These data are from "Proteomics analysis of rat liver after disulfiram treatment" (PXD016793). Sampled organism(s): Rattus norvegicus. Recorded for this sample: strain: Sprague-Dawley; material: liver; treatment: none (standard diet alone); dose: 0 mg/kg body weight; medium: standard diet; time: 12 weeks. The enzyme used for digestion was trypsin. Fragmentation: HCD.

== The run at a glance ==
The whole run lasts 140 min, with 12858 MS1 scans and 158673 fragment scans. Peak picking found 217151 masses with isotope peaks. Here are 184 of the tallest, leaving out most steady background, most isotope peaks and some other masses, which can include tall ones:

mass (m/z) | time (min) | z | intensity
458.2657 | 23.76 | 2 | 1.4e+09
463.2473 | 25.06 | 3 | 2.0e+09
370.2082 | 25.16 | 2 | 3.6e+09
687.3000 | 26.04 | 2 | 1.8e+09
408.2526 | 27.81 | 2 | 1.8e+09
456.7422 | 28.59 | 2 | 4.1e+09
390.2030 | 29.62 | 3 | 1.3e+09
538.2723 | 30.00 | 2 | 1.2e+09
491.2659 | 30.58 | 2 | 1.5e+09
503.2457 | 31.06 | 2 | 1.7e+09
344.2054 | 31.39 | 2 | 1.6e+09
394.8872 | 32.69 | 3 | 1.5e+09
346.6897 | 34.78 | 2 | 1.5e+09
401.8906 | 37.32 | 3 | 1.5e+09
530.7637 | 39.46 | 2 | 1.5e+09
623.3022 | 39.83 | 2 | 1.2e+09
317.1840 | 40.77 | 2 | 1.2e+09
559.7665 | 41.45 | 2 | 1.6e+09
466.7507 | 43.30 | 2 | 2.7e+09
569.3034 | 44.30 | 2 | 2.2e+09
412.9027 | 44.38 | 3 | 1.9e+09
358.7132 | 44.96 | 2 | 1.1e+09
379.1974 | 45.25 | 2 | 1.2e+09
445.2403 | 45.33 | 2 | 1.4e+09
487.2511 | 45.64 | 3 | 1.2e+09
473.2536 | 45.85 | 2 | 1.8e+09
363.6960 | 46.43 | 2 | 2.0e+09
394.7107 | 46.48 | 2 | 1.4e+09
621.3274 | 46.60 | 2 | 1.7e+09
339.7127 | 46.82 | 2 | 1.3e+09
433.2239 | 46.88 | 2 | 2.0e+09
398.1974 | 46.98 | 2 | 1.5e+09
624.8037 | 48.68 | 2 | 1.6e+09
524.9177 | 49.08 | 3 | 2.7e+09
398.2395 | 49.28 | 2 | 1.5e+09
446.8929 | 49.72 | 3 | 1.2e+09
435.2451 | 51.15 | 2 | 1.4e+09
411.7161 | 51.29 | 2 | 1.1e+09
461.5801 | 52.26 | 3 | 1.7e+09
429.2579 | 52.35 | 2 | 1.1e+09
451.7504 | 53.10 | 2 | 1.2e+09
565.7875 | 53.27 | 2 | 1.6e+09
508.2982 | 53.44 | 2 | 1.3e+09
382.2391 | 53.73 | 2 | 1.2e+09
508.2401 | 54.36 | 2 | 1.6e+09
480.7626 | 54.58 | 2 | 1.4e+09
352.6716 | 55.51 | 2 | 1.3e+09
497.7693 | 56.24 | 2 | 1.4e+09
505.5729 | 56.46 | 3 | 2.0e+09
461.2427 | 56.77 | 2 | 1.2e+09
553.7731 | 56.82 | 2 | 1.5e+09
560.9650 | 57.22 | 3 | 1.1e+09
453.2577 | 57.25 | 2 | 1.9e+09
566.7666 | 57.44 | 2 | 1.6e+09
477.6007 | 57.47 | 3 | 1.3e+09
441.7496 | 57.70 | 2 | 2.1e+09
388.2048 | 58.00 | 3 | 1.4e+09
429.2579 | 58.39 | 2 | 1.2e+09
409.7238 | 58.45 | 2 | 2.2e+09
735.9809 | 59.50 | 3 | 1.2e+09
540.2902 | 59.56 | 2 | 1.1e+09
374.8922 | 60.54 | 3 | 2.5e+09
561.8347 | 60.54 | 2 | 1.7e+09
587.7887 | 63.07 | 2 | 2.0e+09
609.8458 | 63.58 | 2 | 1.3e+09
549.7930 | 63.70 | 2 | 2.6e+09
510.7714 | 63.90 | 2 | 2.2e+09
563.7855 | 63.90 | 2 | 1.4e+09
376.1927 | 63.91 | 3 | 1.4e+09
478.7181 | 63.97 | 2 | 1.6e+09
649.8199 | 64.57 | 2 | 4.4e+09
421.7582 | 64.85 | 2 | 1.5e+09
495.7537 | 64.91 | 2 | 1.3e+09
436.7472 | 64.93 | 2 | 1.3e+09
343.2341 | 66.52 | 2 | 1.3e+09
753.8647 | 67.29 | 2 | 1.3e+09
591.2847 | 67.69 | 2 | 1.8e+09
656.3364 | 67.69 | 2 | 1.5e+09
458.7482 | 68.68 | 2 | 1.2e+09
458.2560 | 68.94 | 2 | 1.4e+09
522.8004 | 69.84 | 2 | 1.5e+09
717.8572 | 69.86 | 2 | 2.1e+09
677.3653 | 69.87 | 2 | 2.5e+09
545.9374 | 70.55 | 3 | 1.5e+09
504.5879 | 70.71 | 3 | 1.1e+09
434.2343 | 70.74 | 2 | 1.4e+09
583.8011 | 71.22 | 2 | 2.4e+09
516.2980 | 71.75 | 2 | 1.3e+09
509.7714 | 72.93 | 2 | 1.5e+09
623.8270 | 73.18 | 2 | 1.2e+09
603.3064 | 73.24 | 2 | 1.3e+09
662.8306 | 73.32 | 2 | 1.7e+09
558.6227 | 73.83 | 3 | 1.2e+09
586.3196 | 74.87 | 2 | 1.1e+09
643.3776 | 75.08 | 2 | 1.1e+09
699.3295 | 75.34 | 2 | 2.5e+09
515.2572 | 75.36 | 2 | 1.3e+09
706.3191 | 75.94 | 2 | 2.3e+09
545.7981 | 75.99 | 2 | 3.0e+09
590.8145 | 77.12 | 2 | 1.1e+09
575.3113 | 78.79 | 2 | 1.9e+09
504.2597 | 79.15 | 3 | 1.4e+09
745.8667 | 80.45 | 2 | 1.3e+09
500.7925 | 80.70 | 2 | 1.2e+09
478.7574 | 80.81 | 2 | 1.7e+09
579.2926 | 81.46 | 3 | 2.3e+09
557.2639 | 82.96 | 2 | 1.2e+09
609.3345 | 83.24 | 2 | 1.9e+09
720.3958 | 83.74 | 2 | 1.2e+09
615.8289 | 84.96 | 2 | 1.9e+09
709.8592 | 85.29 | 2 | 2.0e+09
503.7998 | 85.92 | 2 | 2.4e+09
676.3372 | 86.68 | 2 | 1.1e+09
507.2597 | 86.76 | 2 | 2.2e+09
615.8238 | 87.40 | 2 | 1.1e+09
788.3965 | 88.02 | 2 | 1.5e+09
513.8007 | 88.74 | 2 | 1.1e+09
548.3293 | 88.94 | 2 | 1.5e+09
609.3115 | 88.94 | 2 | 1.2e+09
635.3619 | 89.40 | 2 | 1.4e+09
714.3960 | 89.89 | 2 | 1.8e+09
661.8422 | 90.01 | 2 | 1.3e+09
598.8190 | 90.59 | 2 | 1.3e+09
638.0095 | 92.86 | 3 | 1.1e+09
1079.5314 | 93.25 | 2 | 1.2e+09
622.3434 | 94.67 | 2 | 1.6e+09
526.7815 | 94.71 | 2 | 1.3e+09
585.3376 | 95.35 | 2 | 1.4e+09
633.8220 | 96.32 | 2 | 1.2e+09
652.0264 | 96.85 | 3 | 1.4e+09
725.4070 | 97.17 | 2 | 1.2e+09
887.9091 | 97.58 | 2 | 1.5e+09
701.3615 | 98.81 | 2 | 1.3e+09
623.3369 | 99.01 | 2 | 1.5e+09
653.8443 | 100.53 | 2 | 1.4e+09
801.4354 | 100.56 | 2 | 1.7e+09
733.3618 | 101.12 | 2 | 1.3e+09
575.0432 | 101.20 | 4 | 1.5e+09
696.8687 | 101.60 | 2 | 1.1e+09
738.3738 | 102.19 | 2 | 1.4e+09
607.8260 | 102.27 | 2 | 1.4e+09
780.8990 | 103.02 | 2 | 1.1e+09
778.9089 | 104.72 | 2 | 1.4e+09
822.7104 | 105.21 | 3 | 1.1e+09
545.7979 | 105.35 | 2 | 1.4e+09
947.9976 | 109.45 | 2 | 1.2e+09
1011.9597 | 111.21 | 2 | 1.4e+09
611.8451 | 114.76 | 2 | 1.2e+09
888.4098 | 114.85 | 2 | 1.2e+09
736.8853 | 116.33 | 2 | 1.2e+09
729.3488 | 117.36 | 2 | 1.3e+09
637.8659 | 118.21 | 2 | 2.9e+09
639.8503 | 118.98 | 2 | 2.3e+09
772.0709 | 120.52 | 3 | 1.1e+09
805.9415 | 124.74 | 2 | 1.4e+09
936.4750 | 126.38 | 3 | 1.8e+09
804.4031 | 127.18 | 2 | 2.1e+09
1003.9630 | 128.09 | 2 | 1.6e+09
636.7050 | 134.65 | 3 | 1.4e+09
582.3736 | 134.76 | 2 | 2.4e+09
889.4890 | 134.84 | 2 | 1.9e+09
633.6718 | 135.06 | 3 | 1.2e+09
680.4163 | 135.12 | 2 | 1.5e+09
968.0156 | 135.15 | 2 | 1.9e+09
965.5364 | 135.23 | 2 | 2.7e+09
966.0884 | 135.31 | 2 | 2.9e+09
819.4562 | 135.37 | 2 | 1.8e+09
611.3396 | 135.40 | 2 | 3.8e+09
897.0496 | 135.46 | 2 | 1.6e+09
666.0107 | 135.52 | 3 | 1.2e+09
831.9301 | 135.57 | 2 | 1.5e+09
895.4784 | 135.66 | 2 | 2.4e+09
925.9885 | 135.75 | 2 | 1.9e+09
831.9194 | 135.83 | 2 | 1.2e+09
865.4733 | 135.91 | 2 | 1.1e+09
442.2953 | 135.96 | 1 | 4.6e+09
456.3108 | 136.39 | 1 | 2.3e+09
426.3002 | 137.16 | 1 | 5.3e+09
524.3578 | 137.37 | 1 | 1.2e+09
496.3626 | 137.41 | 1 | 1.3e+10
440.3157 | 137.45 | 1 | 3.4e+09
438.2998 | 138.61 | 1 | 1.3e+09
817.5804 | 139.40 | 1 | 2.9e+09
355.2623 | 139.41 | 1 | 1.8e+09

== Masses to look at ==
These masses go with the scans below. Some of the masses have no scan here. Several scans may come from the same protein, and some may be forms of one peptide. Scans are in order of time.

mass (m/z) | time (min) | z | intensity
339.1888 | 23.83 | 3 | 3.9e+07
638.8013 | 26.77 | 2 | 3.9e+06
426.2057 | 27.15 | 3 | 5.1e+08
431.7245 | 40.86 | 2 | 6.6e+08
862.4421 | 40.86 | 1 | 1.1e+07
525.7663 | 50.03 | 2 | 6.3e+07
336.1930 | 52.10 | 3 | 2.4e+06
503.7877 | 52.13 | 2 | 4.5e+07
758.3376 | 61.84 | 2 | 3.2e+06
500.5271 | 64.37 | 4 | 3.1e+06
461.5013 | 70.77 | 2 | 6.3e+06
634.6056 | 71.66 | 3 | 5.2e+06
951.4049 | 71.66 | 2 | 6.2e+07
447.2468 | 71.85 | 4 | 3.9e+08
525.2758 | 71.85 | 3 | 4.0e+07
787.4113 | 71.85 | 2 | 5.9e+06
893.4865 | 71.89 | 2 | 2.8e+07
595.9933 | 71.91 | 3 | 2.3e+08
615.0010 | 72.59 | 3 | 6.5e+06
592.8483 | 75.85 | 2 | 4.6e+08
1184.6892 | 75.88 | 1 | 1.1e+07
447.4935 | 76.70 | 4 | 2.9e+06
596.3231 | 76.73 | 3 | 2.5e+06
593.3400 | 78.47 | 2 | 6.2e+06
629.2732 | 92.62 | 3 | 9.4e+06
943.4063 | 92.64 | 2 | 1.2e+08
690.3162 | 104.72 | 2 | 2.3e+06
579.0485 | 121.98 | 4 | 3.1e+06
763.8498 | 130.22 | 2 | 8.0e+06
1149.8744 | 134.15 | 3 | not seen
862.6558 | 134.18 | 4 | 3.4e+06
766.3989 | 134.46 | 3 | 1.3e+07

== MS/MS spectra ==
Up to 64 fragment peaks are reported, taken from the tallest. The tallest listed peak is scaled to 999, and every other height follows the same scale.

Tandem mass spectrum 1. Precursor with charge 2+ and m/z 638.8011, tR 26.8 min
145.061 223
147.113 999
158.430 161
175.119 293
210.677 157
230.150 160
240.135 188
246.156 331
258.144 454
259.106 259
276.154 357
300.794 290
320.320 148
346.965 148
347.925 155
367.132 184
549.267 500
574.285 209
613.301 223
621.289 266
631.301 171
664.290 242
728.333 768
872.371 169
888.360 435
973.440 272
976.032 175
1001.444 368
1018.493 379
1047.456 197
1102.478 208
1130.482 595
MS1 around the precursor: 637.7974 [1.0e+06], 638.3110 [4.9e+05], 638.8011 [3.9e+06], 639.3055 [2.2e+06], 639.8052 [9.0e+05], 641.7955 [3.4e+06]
Proposed peptide: SGNPTRN(+0.98)C(+57.02)LEK, 99%
Protein: Cystathionine gamma-lyase (Cth, P18757)
Explained peaks:
- b2, 145.061
- y1, 147.113
- y2-H2O, 258.144
- b3, 259.106
- y2, 276.154
- y4, 549.267
- b6, 613.301
- y5, 664.290
- b7, 728.333
- b8, 888.360
- b9, 1001.444
- y8, 1018.493
- b10, 1130.482

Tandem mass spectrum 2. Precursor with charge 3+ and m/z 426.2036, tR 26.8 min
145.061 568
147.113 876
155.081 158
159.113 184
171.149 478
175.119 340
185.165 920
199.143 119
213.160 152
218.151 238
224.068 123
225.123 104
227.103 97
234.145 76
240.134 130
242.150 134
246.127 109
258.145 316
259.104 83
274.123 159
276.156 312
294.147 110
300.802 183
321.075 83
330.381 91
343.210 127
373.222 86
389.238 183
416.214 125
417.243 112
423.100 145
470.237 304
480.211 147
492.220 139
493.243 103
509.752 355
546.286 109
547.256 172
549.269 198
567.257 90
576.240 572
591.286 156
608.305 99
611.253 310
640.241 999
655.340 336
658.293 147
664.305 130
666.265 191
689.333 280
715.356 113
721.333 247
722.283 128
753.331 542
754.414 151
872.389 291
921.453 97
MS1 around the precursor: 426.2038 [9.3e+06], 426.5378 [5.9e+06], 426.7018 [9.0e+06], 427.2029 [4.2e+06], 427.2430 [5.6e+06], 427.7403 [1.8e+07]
Same neutral mass as scan 1, at another charge and at about the same time. Shared peaks include that scan's b2, b3, y1, y2 and y4.
Proposed peptide: SGNPTRN(+0.98)C(+57.02)LEK, 98%
Protein: Cystathionine gamma-lyase (Cth, P18757)
Explained peaks:
- b2, 145.061
- y1, 147.113
- y2-H2O, 258.145
- b3, 259.104
- y2, 276.156
- y3, 389.238
- internal PTRN(+0.98), 470.237
- b9-H2O++, 492.220
- y8++, 509.752
- y4, 549.269
- y7, 921.453

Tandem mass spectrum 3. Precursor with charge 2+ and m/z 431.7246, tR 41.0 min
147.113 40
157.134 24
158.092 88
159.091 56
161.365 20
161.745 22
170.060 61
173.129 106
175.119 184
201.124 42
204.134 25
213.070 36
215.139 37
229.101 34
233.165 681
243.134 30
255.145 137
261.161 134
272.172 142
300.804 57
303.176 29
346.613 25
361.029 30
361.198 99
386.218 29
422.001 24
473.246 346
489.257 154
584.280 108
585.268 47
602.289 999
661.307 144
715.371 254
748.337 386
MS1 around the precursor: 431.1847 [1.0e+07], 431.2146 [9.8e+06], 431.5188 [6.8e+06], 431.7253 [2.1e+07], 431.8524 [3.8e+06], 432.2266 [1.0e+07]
Proposed peptide: FLESNPR, 99%
Protein: Cystathionine gamma-lyase (Cth, P18757)
Explained peaks:
- y1-NH3, 158.092
- y1, 175.119
- internal LE-CO, 215.139
- a2, 233.165
- internal LE, 243.134
- y2-NH3, 255.145
- b2, 261.161
- y2, 272.172
- y3, 386.218
- y4, 473.246
- y5-H2O, 584.280
- y5-NH3, 585.268
- y5, 602.289
- y6, 715.371

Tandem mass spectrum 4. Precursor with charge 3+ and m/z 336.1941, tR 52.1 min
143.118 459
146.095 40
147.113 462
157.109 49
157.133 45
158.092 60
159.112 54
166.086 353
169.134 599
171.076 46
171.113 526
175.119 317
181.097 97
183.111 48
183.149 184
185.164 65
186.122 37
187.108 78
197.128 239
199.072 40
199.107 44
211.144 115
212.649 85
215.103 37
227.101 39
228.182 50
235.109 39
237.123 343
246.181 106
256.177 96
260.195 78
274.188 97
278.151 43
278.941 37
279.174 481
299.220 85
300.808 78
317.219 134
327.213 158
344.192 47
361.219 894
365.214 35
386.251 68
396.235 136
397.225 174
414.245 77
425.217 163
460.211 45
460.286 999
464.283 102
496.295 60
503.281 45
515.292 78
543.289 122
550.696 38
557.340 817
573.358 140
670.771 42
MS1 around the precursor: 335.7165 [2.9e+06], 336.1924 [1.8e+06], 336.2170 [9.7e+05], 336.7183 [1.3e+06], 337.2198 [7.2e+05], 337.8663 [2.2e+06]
Proposed peptide: RVASEFGLK, 99%
Protein: Cystathionine gamma-lyase (Cth, P18757)
Explained peaks:
- y1, 147.113
- y3++, 159.112
- a2, 228.182
- b2, 256.177
- y2, 260.195
- a3, 299.220
- y3, 317.219
- b3, 327.213
- a4, 386.251
- b4-H2O, 396.235
- b4-NH3, 397.225
- b4, 414.245
- y4, 464.283
- a5, 515.292
- b5, 543.289

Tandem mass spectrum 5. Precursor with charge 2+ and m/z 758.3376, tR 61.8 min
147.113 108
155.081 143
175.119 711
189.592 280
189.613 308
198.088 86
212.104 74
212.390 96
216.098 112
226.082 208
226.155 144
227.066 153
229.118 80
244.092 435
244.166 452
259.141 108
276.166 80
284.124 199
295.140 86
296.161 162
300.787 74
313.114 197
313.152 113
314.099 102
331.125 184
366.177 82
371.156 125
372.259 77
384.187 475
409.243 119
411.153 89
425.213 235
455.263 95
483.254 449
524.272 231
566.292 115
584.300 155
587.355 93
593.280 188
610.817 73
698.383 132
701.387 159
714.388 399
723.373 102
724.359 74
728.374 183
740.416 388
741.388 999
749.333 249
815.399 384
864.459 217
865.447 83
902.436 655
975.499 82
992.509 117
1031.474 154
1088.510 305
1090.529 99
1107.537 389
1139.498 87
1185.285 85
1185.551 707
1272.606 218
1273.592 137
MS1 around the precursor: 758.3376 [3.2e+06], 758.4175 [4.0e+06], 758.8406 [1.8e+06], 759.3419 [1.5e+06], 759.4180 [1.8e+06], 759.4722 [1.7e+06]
Proposed peptide: QDSPGQ(+0.98)SSGFVYSR, 99%
Protein: Cystathionine gamma-lyase (Cth, P18757)
Explained peaks:
- y1, 175.119
- a2, 216.098
- b2-H2O, 226.082
- b2-NH3, 227.066
- b2, 244.092
- internal PGQ(+0.98), 284.124
- b3-H2O, 313.114
- b3-NH3, 314.099
- b3, 331.125
- internal SPGQ(+0.98), 371.156
- b4-NH3, 411.153
- y3, 425.213
- y11++, 593.280
- y6, 728.374
- prec-H2O++, 749.333
- y7, 815.399
- y8, 902.436
- y9, 1031.474
- y10, 1088.510
- y11, 1185.551

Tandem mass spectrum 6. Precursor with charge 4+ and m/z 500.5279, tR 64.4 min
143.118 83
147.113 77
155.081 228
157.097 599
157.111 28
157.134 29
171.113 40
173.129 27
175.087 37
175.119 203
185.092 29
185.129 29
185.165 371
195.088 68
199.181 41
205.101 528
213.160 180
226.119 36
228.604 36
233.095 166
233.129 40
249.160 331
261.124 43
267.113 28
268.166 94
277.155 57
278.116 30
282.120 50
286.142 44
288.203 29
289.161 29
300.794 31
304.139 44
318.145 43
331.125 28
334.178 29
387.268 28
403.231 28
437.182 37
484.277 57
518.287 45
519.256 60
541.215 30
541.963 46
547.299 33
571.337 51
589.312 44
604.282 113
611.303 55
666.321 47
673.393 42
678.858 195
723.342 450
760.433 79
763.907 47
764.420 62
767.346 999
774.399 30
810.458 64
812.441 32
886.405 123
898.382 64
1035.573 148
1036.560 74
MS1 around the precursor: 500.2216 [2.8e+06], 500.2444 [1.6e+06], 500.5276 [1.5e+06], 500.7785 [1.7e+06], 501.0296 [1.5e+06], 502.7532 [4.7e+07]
Proposed peptide: VIYPGLPSHPQHELAK(+57.02)R, 55%; else VIYPGLPSHPQH(+57.02)ELAKR, 10%; else VIYPGLPSHPQHE(+57.02)LAKR, 5%
Positional isomers that this scan does not fully resolve.
Protein: Cystathionine gamma-lyase (Cth, P18757), if the peptide is right
Explained peaks (first sequence):
- y1, 175.119
- a2, 185.165
- b2, 213.160
- internal PGL, 268.166
- internal YPG, 318.145
- y8++, 518.287
- y14+++, 541.963
- b15+++, 547.299
- internal PGLPSH, 589.312
- y5, 673.393
- y11++, 678.858
- y13++, 763.907
- y6, 810.458
- y14++, 812.441
- y8, 1035.573

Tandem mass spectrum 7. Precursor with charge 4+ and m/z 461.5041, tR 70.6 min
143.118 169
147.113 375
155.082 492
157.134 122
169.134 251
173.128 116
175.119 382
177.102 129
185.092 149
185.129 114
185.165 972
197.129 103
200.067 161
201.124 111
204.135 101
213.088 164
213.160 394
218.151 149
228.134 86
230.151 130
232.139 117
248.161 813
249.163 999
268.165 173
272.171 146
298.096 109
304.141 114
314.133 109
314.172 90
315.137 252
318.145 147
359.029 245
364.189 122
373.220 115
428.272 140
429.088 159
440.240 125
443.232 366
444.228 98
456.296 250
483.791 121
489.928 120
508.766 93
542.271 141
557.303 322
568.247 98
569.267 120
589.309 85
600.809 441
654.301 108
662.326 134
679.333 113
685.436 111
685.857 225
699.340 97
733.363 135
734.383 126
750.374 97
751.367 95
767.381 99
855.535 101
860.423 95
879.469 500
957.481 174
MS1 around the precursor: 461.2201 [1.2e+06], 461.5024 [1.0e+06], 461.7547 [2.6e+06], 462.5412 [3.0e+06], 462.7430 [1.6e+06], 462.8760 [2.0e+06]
Proposed peptide: VIYPGLPSHPQH(+57.02)ELAK, 65%; else VIYPGLPSHPQHE(+57.02)LAK, 5%
Positional isomers that this scan does not fully resolve.
Protein: Cystathionine gamma-lyase (Cth, P18757), if the peptide is right
Explained peaks (first sequence):
- y1, 147.113
- a2, 185.165
- y2-NH3, 201.124
- b2, 213.160
- y2, 218.151
- internal PGL, 268.165
- internal ELA, 314.172
- internal YPG, 318.145
- y7++, 440.240
- y13+++, 489.928
- y8++, 508.766
- internal PGLPSH, 589.309
- y10++, 600.809
- internal PQH(+57.02)EL, 662.326
- y12++, 685.857
- internal PQH(+57.02)ELA, 733.363
- y13++, 734.383
- y7, 879.469

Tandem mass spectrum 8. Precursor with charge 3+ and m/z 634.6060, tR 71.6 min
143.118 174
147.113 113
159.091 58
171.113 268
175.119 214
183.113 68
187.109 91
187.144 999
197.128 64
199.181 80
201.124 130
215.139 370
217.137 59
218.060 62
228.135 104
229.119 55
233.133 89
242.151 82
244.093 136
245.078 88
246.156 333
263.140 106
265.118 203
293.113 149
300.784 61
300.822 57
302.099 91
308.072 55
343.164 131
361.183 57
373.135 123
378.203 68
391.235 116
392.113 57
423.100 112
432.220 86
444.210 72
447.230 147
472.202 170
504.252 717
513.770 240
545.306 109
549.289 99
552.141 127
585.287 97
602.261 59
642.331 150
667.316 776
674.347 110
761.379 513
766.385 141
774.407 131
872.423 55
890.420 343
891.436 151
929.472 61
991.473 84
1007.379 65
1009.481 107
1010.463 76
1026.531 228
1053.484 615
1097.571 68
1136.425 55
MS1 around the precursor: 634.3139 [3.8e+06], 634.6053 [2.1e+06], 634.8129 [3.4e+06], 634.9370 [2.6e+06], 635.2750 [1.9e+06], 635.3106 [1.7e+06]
Proposed peptide: AGDEVIC(+57.02)M(+15.99)DEVYGGTNR, 99%
Protein: Cystathionine gamma-lyase (Cth, P18757)
Explained peaks:
- y1, 175.119
- b3, 244.093
- internal GDE, 302.099
- b4, 373.135
- internal M(+15.99)DE, 392.113
- internal C(+57.02)M(+15.99)D, 423.100
- a5, 444.210
- y4, 447.230
- b5, 472.202
- y5, 504.252
- internal C(+57.02)M(+15.99)DE, 552.141
- b6, 585.287
- y6, 667.316
- y7, 766.385
- b9, 1007.379
- b10, 1136.425
Likely interfering peptide: TLYESELADAR (2+), giving b2 215.139, y2 246.156, y3 361.183, b3 378.203, y4 432.220, y5 545.306, y6 674.347, y7 761.379, y8 890.420, y9 1053.484

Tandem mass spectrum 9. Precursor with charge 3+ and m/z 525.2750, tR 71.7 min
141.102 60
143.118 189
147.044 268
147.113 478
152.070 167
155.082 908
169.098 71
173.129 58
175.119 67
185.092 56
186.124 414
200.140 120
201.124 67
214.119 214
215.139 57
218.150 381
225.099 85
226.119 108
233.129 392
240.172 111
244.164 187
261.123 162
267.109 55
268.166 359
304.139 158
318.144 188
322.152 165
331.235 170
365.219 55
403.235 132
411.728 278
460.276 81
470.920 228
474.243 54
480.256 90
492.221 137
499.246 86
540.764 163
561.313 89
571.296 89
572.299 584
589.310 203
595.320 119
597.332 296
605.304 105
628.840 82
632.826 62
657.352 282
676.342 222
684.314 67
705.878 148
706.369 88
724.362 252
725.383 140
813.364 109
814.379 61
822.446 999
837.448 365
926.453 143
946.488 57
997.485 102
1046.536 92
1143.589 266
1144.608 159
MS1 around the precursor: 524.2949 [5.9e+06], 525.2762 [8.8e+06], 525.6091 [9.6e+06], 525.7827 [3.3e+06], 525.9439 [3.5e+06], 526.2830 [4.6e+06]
Proposed peptide: YPGLPSHPQHELAK, 99%
Protein: Cystathionine gamma-lyase (Cth, P18757)
Explained peaks:
- y1, 147.113
- internal PG, 155.082
- internal PS, 185.092
- y2-H2O, 200.140
- y2-NH3, 201.124
- y2, 218.150
- internal SH, 225.099
- internal PQ, 226.119
- a2, 233.129
- b2, 261.123
- internal HE, 267.109
- internal PGL, 268.166
- internal PSH-H2O, 304.139
- b3, 318.144
- internal PSH, 322.152
- y3, 331.235
- internal PGLP, 365.219
- y7++, 411.728
- y4, 460.276
- y13+++, 470.920
- y8++, 480.256
- internal PQHE, 492.221
- y10++, 572.299
- internal PGLPSH, 589.310
- y5, 597.332
- internal PQHEL, 605.304
- y11++, 628.840
- y12++, 657.352
- internal PQHELA, 676.342
- y13++, 705.878
- y7, 822.446
- y9, 1046.536
- y10, 1143.589

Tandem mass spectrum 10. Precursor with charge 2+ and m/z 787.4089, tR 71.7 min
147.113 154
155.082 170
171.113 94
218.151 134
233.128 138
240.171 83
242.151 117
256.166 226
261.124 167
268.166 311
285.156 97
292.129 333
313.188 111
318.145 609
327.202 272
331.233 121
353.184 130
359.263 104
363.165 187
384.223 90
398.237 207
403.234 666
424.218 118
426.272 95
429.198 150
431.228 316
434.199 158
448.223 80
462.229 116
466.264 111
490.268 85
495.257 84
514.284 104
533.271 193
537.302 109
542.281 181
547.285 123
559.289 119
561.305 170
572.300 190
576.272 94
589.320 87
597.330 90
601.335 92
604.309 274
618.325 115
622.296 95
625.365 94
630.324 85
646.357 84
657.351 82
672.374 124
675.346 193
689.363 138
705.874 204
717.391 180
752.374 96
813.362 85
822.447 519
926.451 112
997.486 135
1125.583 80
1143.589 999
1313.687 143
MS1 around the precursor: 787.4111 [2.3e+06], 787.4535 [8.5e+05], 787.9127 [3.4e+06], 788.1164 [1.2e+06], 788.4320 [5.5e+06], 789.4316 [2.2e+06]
The same neutral mass as scan 9, at another charge and at about the same time. Shared peaks include scan 9's y2, y3, y5, y7, y10, y10++, y12++ and y13++.
Proposed peptide: YPGLPSHPQHELAK, 99%
Protein: Cystathionine gamma-lyase (Cth, P18757)
Explained peaks:
- y1, 147.113
- y2, 218.151
- a2, 233.128
- b2, 261.124
- internal PGL, 268.166
- b3, 318.145
- y3, 331.233
- a4, 403.234
- b4, 431.228
- y10++, 572.300
- y5, 597.330
- b11++, 622.296
- y12++, 657.351
- y13++, 705.874
- b7, 752.374
- y7, 822.447
- y10-H2O, 1125.583
- y10, 1143.589
- y12, 1313.687

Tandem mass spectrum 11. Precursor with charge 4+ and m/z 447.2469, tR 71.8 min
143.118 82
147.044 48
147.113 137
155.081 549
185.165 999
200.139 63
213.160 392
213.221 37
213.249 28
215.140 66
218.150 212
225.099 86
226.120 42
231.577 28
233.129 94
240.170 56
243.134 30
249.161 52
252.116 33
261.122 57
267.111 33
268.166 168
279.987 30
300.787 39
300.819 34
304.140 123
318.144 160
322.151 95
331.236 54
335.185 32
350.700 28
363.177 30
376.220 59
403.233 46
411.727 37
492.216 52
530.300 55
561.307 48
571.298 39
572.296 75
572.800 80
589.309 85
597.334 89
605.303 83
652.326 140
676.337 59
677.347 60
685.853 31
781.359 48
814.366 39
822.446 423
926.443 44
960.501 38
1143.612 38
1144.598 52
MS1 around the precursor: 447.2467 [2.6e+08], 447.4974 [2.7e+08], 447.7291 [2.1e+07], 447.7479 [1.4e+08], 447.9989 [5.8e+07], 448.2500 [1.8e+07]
Relative to scan 10, the neutral mass is about 212.16 Da heavier. The two peak together, so the shorter may have broken off the longer in the ion source. The peaks in common include that scan's y1, y2, y3, y5, y7 and y10++. Shifted by that mass: scan 10's b3 to 530.300 (b5 here).
Proposed peptide: VIYPGLPSHPQHELAK, 99%
Protein: Cystathionine gamma-lyase (Cth, P18757)
Explained peaks:
- y1, 147.113
- internal PG, 155.081
- a2, 185.165
- y2-H2O, 200.139
- b2, 213.160
- internal EL-CO, 215.140
- y2, 218.150
- internal SH, 225.099
- internal PQ, 226.120
- internal YP-CO, 233.129
- internal EL, 243.134
- internal YP, 261.122
- internal HE, 267.111
- internal PGL, 268.166
- internal PSH-H2O, 304.140
- internal YPG, 318.144
- internal PSH, 322.151
- y3, 331.236
- internal HPQ, 363.177
- b3, 376.220
- y7++, 411.727
- internal PQHE, 492.216
- b5, 530.300
- y10++, 572.296
- y10++ 13C, 572.800
- internal PGLPSH, 589.309
- y5, 597.334
- internal PQHEL, 605.303
- internal PQHELA, 676.337
- y7, 822.446

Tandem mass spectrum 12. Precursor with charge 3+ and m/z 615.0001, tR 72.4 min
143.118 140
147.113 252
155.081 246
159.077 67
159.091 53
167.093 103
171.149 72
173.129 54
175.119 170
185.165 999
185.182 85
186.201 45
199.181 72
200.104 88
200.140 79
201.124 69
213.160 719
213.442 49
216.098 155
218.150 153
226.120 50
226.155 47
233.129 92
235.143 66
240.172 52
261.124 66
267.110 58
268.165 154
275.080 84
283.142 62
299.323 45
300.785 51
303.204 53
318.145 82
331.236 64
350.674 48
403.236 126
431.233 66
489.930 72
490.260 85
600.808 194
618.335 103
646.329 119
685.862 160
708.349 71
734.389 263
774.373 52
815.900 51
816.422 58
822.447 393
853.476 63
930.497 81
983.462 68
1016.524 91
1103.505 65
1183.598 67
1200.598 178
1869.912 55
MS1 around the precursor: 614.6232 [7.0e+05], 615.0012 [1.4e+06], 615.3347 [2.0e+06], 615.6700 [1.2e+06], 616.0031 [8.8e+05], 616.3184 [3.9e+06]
Relative to scan 11, this peptide measures about 57.02 Da heavier. Recurring here: scan 11's b2, y1, y2, y3 and y7. Moved by the same mass, divided by the ion's charge: that scan's y10++ to 600.808.
Proposed peptide: VIYPGLPSH(+57.02)PQHELAK, 75%
Protein: Cystathionine gamma-lyase (Cth, P18757), if the peptide is right
Explained peaks:
- y1, 147.113
- internal PG, 155.081
- a2, 185.165
- y2-H2O, 200.140
- y2-NH3, 201.124
- b2, 213.160
- y2, 218.150
- internal PQ, 226.120
- internal YP-CO, 233.129
- internal YP, 261.124
- internal HE, 267.110
- internal PGL, 268.165
- internal YPG, 318.145
- y3, 331.236
- y13+++, 489.930
- y13+++ 13C, 490.260
- y10++, 600.808
- internal PGLPSH(+57.02), 646.329
- y12++, 685.862
- y13++, 734.389
- y7, 822.447
- y8, 1016.524
- y10, 1200.598

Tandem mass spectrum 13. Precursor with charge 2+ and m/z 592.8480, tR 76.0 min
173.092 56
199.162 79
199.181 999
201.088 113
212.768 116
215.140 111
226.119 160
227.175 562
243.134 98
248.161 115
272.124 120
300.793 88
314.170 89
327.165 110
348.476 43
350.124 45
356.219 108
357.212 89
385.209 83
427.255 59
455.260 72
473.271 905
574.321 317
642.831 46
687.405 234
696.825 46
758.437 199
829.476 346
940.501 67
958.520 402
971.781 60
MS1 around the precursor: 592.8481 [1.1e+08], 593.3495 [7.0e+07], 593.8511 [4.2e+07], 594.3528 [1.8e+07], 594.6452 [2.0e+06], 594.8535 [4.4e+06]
Proposed peptide: LLEAAITPQTK, 99%
Protein: Cystathionine gamma-lyase (Cth, P18757)
Explained peaks:
- internal EA-CO, 173.092
- a2, 199.181
- internal EA, 201.088
- internal IT, 215.140
- internal PQ, 226.119
- b2, 227.175
- internal LE, 243.134
- y2, 248.161
- internal EAA, 272.124
- internal LEA, 314.170
- internal TPQ, 327.165
- b3, 356.219
- internal AAIT, 357.212
- internal LEAA, 385.209
- b4, 427.255
- y4-H2O, 455.260
- y4, 473.271
- y5, 574.321
- y6, 687.405
- y7, 758.437
- y8, 829.476
- y9-H2O, 940.501
- y9, 958.520

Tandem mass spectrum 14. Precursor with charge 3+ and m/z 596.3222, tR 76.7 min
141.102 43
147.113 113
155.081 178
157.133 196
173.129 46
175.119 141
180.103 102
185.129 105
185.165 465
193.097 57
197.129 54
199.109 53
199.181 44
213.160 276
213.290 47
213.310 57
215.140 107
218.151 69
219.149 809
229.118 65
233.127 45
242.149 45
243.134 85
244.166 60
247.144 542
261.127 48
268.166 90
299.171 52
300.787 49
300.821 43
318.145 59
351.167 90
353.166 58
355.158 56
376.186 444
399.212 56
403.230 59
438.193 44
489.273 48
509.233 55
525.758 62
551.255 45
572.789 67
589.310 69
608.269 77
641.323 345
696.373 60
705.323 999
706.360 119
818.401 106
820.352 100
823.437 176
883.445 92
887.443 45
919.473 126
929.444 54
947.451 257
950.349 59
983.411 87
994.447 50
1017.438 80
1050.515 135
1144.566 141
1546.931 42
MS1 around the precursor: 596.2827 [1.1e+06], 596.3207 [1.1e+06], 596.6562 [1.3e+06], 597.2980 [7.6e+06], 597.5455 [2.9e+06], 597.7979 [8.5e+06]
Relative to scan 11, the neutral mass is about 0.99 Da heavier. The peaks in common include that scan's b2, y1 and y2. Shifted by that mass, divided by the ion's charge: that scan's y7 to 823.437, y10++ to 572.789.
Proposed peptide: VIYPGLPSHPQ(+0.98)HELAK, 65%
Protein: Cystathionine gamma-lyase (Cth, P18757), if the peptide is right
Explained peaks:
- y1, 147.113
- a2, 185.165
- b2, 213.160
- y2, 218.151
- y5++, 299.171
- y10++, 572.789
- y13++, 706.360
- y7, 823.437
- y10, 1144.566

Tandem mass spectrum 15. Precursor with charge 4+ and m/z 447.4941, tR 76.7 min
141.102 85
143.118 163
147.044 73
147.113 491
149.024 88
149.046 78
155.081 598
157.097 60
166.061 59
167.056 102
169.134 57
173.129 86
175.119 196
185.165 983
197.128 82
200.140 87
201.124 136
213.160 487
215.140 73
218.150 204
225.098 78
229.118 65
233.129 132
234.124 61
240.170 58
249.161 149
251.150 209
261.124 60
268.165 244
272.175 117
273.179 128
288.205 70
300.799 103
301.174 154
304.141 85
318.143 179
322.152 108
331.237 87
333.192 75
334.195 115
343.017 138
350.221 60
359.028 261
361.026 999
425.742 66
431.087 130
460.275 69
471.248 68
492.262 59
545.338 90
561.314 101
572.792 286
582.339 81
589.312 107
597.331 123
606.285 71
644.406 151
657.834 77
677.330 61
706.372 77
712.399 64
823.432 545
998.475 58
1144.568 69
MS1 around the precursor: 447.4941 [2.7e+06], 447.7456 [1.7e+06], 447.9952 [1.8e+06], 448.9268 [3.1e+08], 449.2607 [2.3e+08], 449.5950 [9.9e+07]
Against scan 11, the neutral mass is about 0.99 Da heavier. The peaks in common include that scan's b2, y1, y2, y3 and y5. Shifted by that mass, divided by the ion's charge: that scan's y7 to 823.432, y10++ to 572.792.
Proposed peptide: VIYPGLPSHPQ(+0.98)HELAK, 95%
Protein: Cystathionine gamma-lyase (Cth, P18757)
Explained peaks:
- y1, 147.113
- a2, 185.165
- y2-H2O, 200.140
- y2-NH3, 201.124
- b2, 213.160
- y2, 218.150
- internal PGL, 268.165
- internal PSH-H2O, 304.141
- internal YPG, 318.143
- internal PSH, 322.152
- y3, 331.237
- y4, 460.275
- y13+++, 471.248
- y10++, 572.792
- internal PGLPSH, 589.312
- y5, 597.331
- internal PQ(+0.98)HEL, 606.285
- y12++, 657.834
- y13++, 706.372
- y7, 823.432
- y10, 1144.568

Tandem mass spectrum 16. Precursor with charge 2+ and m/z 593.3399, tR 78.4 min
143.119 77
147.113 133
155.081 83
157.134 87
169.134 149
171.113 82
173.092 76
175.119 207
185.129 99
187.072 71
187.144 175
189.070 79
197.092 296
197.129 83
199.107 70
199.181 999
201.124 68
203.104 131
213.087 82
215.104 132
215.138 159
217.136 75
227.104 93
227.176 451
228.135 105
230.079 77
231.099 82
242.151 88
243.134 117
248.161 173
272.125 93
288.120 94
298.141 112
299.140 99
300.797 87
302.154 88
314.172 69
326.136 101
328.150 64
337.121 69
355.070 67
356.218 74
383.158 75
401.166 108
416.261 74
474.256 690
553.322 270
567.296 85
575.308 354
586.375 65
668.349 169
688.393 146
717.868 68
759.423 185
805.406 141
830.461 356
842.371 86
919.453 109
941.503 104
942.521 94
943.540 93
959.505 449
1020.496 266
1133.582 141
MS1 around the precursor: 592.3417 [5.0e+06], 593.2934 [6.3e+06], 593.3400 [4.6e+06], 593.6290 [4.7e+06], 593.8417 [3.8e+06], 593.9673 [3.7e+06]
Relative to scan 13, the neutral mass is about 0.98 Da heavier. Shared peaks include that scan's b2, b3 and y2. Moved by the same mass: that scan's y4 to 474.256, y5 to 575.308, y6 to 688.393, y7 to 759.423, y8 to 830.461.
Proposed peptide: LLEAAITPQ(+0.98)TK, 98%
Protein: Cystathionine gamma-lyase (Cth, P18757)
Explained peaks:
- y1, 147.113
- internal AI-CO, 157.134
- internal TP-CO, 171.113
- internal AI, 185.129
- internal IT-CO, 187.144
- internal IT-H2O, 197.129
- internal TP, 199.107
- a2, 199.181
- internal Q(+0.98)T-CO, 203.104
- internal Q(+0.98)T-H2O, 213.087
- internal IT, 215.138
- internal PQ(+0.98), 227.104
- b2, 227.176
- internal Q(+0.98)T, 231.099
- internal LE, 243.134
- y2, 248.161
- internal EAA, 272.125
- internal LEA, 314.172
- internal TPQ(+0.98), 328.150
- b3, 356.218
- y4, 474.256
- y5, 575.308
- y6, 688.393
- y7, 759.423
- y8, 830.461
- y9-H2O, 941.503
- y9, 959.505

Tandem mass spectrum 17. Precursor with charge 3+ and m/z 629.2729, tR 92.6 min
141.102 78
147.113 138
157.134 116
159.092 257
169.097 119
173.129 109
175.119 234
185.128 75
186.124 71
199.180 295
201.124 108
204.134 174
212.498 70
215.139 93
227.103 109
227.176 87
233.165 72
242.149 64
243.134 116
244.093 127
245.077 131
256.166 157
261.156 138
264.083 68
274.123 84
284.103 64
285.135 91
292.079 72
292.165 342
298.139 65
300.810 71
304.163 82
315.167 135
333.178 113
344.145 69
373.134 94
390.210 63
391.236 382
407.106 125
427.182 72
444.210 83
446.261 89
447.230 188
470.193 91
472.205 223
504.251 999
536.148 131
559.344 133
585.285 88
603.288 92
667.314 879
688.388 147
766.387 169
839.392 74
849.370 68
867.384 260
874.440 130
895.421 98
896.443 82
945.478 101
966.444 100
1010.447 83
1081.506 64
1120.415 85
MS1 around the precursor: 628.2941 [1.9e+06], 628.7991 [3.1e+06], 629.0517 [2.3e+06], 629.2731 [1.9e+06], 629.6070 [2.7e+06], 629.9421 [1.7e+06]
Against scan 8, this peptide measures about 16.00 Da lighter. Recurring here: scan 8's b4, b5, b6, y1, y4, y5, y6 and y7. Shifted by that mass: that scan's b10 to 1120.415.
Proposed peptide: AGDEVIC(+57.02)MDEVYGGTNR, 99%
Protein: Cystathionine gamma-lyase (Cth, P18757)
Explained peaks:
- y1, 175.119
- b3, 244.093
- internal DEV, 344.145
- b4, 373.134
- y3, 390.210
- internal C(+57.02)MD, 407.106
- a5, 444.210
- y4, 447.230
- b5, 472.205
- y5, 504.251
- internal C(+57.02)MDE, 536.148
- b6, 585.285
- y6, 667.314
- y7, 766.387
- y8, 895.421
- y9, 1010.447
- b10, 1120.415

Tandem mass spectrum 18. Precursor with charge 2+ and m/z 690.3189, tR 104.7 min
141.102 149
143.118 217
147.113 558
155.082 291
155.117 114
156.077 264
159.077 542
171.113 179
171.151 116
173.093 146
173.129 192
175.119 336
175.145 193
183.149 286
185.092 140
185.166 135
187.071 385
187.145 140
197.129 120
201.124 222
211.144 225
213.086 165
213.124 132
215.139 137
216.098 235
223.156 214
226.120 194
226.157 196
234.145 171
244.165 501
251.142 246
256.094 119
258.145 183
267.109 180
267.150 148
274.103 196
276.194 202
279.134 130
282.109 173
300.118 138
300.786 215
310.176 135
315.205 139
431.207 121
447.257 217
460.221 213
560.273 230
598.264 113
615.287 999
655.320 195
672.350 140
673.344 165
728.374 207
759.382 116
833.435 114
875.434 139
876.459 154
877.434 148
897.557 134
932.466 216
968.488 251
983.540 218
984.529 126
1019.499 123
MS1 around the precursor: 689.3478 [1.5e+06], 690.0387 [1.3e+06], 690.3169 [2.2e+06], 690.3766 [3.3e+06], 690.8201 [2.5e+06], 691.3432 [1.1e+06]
Proposed peptide: DASSSGFLPSFQH, 99%
Protein: Cystathionine gamma-lyase (Cth, P18757)
Explained peaks:
- y1, 156.077
- a2, 159.077
- b2, 187.071
- b3-H2O, 256.094
- y2-NH3, 267.109
- b3, 274.103
- y3, 431.207
- internal PSFQ, 460.221
- y5-NH3, 598.264
- y5, 615.287
- y6, 728.374
- y7, 875.434
- y8, 932.466
- y9, 1019.499

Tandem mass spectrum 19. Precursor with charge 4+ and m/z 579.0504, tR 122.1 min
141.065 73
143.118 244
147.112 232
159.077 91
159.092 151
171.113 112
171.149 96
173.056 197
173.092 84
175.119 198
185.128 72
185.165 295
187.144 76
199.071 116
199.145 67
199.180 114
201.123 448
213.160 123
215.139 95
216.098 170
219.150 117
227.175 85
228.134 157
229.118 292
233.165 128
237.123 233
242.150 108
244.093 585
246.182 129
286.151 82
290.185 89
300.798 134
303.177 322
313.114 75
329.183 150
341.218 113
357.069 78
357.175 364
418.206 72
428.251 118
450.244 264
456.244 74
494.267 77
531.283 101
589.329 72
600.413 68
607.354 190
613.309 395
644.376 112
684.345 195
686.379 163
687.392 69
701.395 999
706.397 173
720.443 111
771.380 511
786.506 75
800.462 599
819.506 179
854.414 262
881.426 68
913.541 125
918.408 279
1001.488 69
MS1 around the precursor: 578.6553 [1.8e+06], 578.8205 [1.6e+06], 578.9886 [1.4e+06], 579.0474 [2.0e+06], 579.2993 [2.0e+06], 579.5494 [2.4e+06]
Proposed peptide: HKDIILVVDNTFM(+15.99)SAYFQR, 99%
Protein: Cystathionine gamma-lyase (Cth, P18757)
Explained peaks:
- y1, 175.119
- y2-NH3, 286.151
- y2, 303.177
- y3, 450.244
- b4, 494.267
- b5, 607.354
- y4, 613.309
- y5, 684.345
- b6, 720.443
- y6, 771.380
- b7, 819.506
- y7-CH4SO, 854.414
- y7, 918.408
- y8-CH4SO, 1001.488

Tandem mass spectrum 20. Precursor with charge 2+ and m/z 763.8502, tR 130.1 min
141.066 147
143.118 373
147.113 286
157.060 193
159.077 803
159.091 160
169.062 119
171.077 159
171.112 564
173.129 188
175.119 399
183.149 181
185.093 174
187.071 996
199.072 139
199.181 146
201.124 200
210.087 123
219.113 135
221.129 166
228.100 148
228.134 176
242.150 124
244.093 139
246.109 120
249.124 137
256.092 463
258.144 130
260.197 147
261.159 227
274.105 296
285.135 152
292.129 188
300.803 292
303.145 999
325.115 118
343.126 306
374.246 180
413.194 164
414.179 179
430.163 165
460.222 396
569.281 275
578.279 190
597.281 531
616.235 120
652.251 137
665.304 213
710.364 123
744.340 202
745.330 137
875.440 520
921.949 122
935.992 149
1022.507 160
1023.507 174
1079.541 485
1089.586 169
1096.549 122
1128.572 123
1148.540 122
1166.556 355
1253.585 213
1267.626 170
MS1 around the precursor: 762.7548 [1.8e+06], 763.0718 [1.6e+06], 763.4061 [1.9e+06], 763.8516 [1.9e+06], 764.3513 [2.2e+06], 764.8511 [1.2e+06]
Against scan 18, the neutral mass is about 147.06 Da heavier. The peaks in common include scan 18's b2 and b3. Shifted by that mass: that scan's y1 to 303.145 (y2 here), y3 to 578.279 (y4 here), y6 to 875.440 (y7 here), y7 to 1022.507 (y8 here), y8 to 1079.541 (y9 here).
Proposed peptide: DASSSGFLPSFQHF, 99%
Protein: Cystathionine gamma-lyase (Cth, P18757)
Explained peaks:
- a2, 159.077
- b2-H2O, 169.062
- internal PS, 185.093
- b2, 187.071
- a3, 246.109
- b3-H2O, 256.092
- internal FL, 261.159
- b3, 274.105
- y2-H2O, 285.135
- internal SGF, 292.129
- y2, 303.145
- b4-H2O, 343.126
- y3-H2O, 413.194
- y3-NH3, 414.179
- b5-H2O, 430.163
- internal PSFQ, 460.222
- y4, 578.279
- internal PSFQH, 597.281
- b7, 652.251
- y5, 665.304
- y6-H2O, 744.340
- y6-NH3, 745.330
- y7, 875.440
- y8, 1022.507
- y8 13C, 1023.507
- y9, 1079.541
- y10-H2O, 1148.540
- y10, 1166.556
- y11, 1253.585

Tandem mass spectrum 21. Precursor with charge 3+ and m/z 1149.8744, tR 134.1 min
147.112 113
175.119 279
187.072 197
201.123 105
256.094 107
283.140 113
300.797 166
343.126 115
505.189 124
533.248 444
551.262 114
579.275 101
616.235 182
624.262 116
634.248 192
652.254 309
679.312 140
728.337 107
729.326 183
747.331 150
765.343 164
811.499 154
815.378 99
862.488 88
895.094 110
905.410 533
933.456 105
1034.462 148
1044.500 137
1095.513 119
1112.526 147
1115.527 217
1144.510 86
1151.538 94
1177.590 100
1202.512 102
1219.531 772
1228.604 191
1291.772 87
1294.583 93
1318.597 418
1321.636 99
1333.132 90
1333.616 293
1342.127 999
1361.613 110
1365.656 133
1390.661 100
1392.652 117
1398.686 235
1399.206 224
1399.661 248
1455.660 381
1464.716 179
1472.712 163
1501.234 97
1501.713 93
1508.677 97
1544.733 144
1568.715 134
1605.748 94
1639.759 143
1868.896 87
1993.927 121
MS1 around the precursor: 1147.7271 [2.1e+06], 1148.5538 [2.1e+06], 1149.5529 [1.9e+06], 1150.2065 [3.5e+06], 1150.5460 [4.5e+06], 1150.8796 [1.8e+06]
Proposed peptide: DASSSGFLPSFQHFATQAIHVGQEPEQW(+15.99)SSR, 70%
Protein: a variant or close relative of Cystathionine gamma-lyase (Cth, P18757), if the peptide is right
Explained peaks:
- y1, 175.119
- b2, 187.072
- b3-H2O, 256.094
- b4-H2O, 343.126
- b6, 505.189
- y4-H2O, 533.248
- y4, 551.262
- a7, 624.262
- b7-H2O, 634.248
- b7, 652.254
- y5, 679.312
- y12++, 728.337
- b8-H2O, 747.331
- b8, 765.343
- y7, 905.410
- y8, 1034.462
- y19++, 1112.526
- y9-H2O, 1144.510
- y10-NH3, 1202.512
- y10, 1219.531
- y11, 1318.597
- y23-H2O++, 1333.132
- y23-NH3++, 1333.616
- y23++, 1342.127
- b13, 1361.613
- y24++, 1398.686
- y12, 1455.660
- b14, 1508.677
- y13, 1568.715
- y14, 1639.759
- y16, 1868.896

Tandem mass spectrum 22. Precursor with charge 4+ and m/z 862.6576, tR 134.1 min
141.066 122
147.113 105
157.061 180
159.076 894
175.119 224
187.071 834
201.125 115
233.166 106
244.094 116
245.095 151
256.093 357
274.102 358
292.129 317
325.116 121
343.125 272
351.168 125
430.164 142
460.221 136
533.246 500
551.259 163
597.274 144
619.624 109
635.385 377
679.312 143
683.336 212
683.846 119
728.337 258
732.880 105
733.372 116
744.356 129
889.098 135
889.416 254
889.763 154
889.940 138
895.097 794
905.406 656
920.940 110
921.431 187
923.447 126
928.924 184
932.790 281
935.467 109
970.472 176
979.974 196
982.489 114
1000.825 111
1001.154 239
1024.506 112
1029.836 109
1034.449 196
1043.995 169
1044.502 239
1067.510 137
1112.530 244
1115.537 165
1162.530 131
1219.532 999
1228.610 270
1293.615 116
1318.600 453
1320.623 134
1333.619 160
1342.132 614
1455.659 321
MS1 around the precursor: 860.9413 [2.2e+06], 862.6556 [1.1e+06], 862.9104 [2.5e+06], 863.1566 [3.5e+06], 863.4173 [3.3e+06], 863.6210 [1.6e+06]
Proposed peptide: DASSSGFLPSFQHFATQAIHVGQEPEQW(+15.99)SSR, 70%
Protein: a variant or close relative of Cystathionine gamma-lyase (Cth, P18757), if the peptide is right
Explained peaks:
- a2, 159.076
- y1, 175.119
- b2, 187.071
- b3-H2O, 256.093
- b3, 274.102
- internal SGF, 292.129
- b4-H2O, 343.125
- b5-H2O, 430.164
- internal PSFQ, 460.221
- y4-H2O, 533.246
- y4, 551.259
- internal PSFQH, 597.274
- y5, 679.312
- y12++, 728.337
- y23+++, 895.097
- y7, 905.406
- y24+++, 932.790
- y17++, 970.472
- y26+++, 1000.825
- y26+++ 13C, 1001.154
- y27+++, 1029.836
- y8, 1034.449
- y18++, 1043.995
- y18++ 13C, 1044.502
- y19++, 1112.530
- y9, 1162.530
- y10, 1219.532
- y22++, 1293.615
- y11, 1318.600
- b25++, 1320.623
- y23-NH3++, 1333.619
- y23++, 1342.132
- y12, 1455.659

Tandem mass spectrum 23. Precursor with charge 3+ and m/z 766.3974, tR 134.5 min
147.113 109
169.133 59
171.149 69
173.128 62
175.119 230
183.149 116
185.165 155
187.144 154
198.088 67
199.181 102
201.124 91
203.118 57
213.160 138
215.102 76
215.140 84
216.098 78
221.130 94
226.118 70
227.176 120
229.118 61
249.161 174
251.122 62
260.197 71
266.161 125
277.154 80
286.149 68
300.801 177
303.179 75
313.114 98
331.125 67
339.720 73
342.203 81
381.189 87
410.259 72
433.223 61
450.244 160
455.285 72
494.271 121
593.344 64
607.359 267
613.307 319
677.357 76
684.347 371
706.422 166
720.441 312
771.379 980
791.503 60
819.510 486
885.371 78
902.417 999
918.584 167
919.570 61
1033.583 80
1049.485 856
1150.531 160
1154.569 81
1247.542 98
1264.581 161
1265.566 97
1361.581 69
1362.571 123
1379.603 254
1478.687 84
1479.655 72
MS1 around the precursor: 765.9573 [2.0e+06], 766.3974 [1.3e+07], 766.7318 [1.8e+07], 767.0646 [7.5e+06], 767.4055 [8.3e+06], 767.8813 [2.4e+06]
Relative to scan 19, this peptide measures about 16.00 Da lighter. Shared peaks include scan 19's b6, b7, y1, y2, y3, y4, y5 and y6. Moved by the same mass: that scan's y7 to 902.417.
Proposed peptide: HKDIILVVDNTFMSAYFQR, 99%
Protein: Cystathionine gamma-lyase (Cth, P18757)
Explained peaks:
- y1, 175.119
- internal LV-CO, 185.165
- internal NT-H2O, 198.088
- internal II-CO, 199.181
- internal DI-CO, 201.124
- internal LV, 213.160
- internal VD, 215.102
- internal NT, 216.098
- internal II, 227.176
- internal DI, 229.118
- b2, 266.161
- y2-NH3, 286.149
- y2, 303.179
- internal DNT-H2O, 313.114
- internal DNT, 331.125
- internal DII, 342.203
- b3, 381.189
- b7++, 410.259
- y3-NH3, 433.223
- y3, 450.244
- internal DIIL, 455.285
- b4, 494.271
- b5, 607.359
- y4, 613.307
- y5, 684.347
- b6, 720.441
- y6, 771.379
- b7, 819.510
- y7, 902.417
- b8, 918.584
- y8, 1049.485
- y9, 1150.531
- y10-NH3, 1247.542
- y10, 1264.581
- y11-H2O, 1361.581
- y11-NH3, 1362.571
- y11, 1379.603
- y12, 1478.687

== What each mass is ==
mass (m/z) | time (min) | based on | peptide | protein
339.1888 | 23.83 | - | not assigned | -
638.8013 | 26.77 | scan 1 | SGNPTRN(+0.98)C(+57.02)LEK | Cth
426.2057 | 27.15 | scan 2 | SGNPTRN(+0.98)C(+57.02)LEK | Cth
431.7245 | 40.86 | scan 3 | FLESNPR | Cth
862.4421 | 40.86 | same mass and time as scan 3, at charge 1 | FLESNPR | Cth
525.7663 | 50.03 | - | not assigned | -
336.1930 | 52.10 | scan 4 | RVASEFGLK | Cth
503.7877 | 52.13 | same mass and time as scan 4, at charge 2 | RVASEFGLK | Cth
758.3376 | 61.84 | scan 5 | QDSPGQ(+0.98)SSGFVYSR | Cth
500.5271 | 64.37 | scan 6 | VIYPGLPSHPQHELAK(+57.02)R (uncertain) | Cth, if the peptide is right
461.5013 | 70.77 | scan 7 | VIYPGLPSHPQH(+57.02)ELAK (uncertain) | Cth, if the peptide is right
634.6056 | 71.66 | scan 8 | AGDEVIC(+57.02)M(+15.99)DEVYGGTNR | Cth
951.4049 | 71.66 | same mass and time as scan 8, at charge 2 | AGDEVIC(+57.02)M(+15.99)DEVYGGTNR | Cth
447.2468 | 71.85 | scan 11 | VIYPGLPSHPQHELAK | Cth
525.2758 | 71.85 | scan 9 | YPGLPSHPQHELAK | Cth
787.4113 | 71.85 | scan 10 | YPGLPSHPQHELAK | Cth
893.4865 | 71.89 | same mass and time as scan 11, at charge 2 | VIYPGLPSHPQHELAK | Cth
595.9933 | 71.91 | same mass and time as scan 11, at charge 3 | VIYPGLPSHPQHELAK | Cth
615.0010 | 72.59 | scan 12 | VIYPGLPSH(+57.02)PQHELAK (uncertain) | Cth, if the peptide is right
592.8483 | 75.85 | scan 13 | LLEAAITPQTK | Cth
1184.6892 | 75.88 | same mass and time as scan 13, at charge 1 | LLEAAITPQTK | Cth
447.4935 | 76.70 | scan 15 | VIYPGLPSHPQ(+0.98)HELAK | Cth
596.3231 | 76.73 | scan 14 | VIYPGLPSHPQ(+0.98)HELAK (uncertain) | Cth, if the peptide is right
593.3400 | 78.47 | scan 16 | LLEAAITPQ(+0.98)TK | Cth
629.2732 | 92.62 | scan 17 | AGDEVIC(+57.02)MDEVYGGTNR | Cth
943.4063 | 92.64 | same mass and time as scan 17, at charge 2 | AGDEVIC(+57.02)MDEVYGGTNR | Cth
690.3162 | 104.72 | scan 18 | DASSSGFLPSFQH | Cth
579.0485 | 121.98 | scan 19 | HKDIILVVDNTFM(+15.99)SAYFQR | Cth
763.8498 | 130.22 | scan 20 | DASSSGFLPSFQHF | Cth
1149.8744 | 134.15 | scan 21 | DASSSGFLPSFQHFATQAIHVGQEPEQW(+15.99)SSR (uncertain) | a variant or close relative of Cth, if the peptide is right
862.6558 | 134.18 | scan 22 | DASSSGFLPSFQHFATQAIHVGQEPEQW(+15.99)SSR (uncertain) | a variant or close relative of Cth, if the peptide is right
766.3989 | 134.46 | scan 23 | HKDIILVVDNTFMSAYFQR | Cth

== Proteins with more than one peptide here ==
- Scans 1, 2, 3, 4, 5, 8, 9, 10, 11, 13, 15, 16, 17, 18, 19, 20 and 23: 11 peptides of Cystathionine gamma-lyase (Cth, P18757). These scans cover residues 4-17, 48-72, 102-118, 122-130, 141-151, 178-196, 278-284 and 288-303 of its 398 residues. Scans 6, 7, 12, 14, 21 and 22 may belong here too.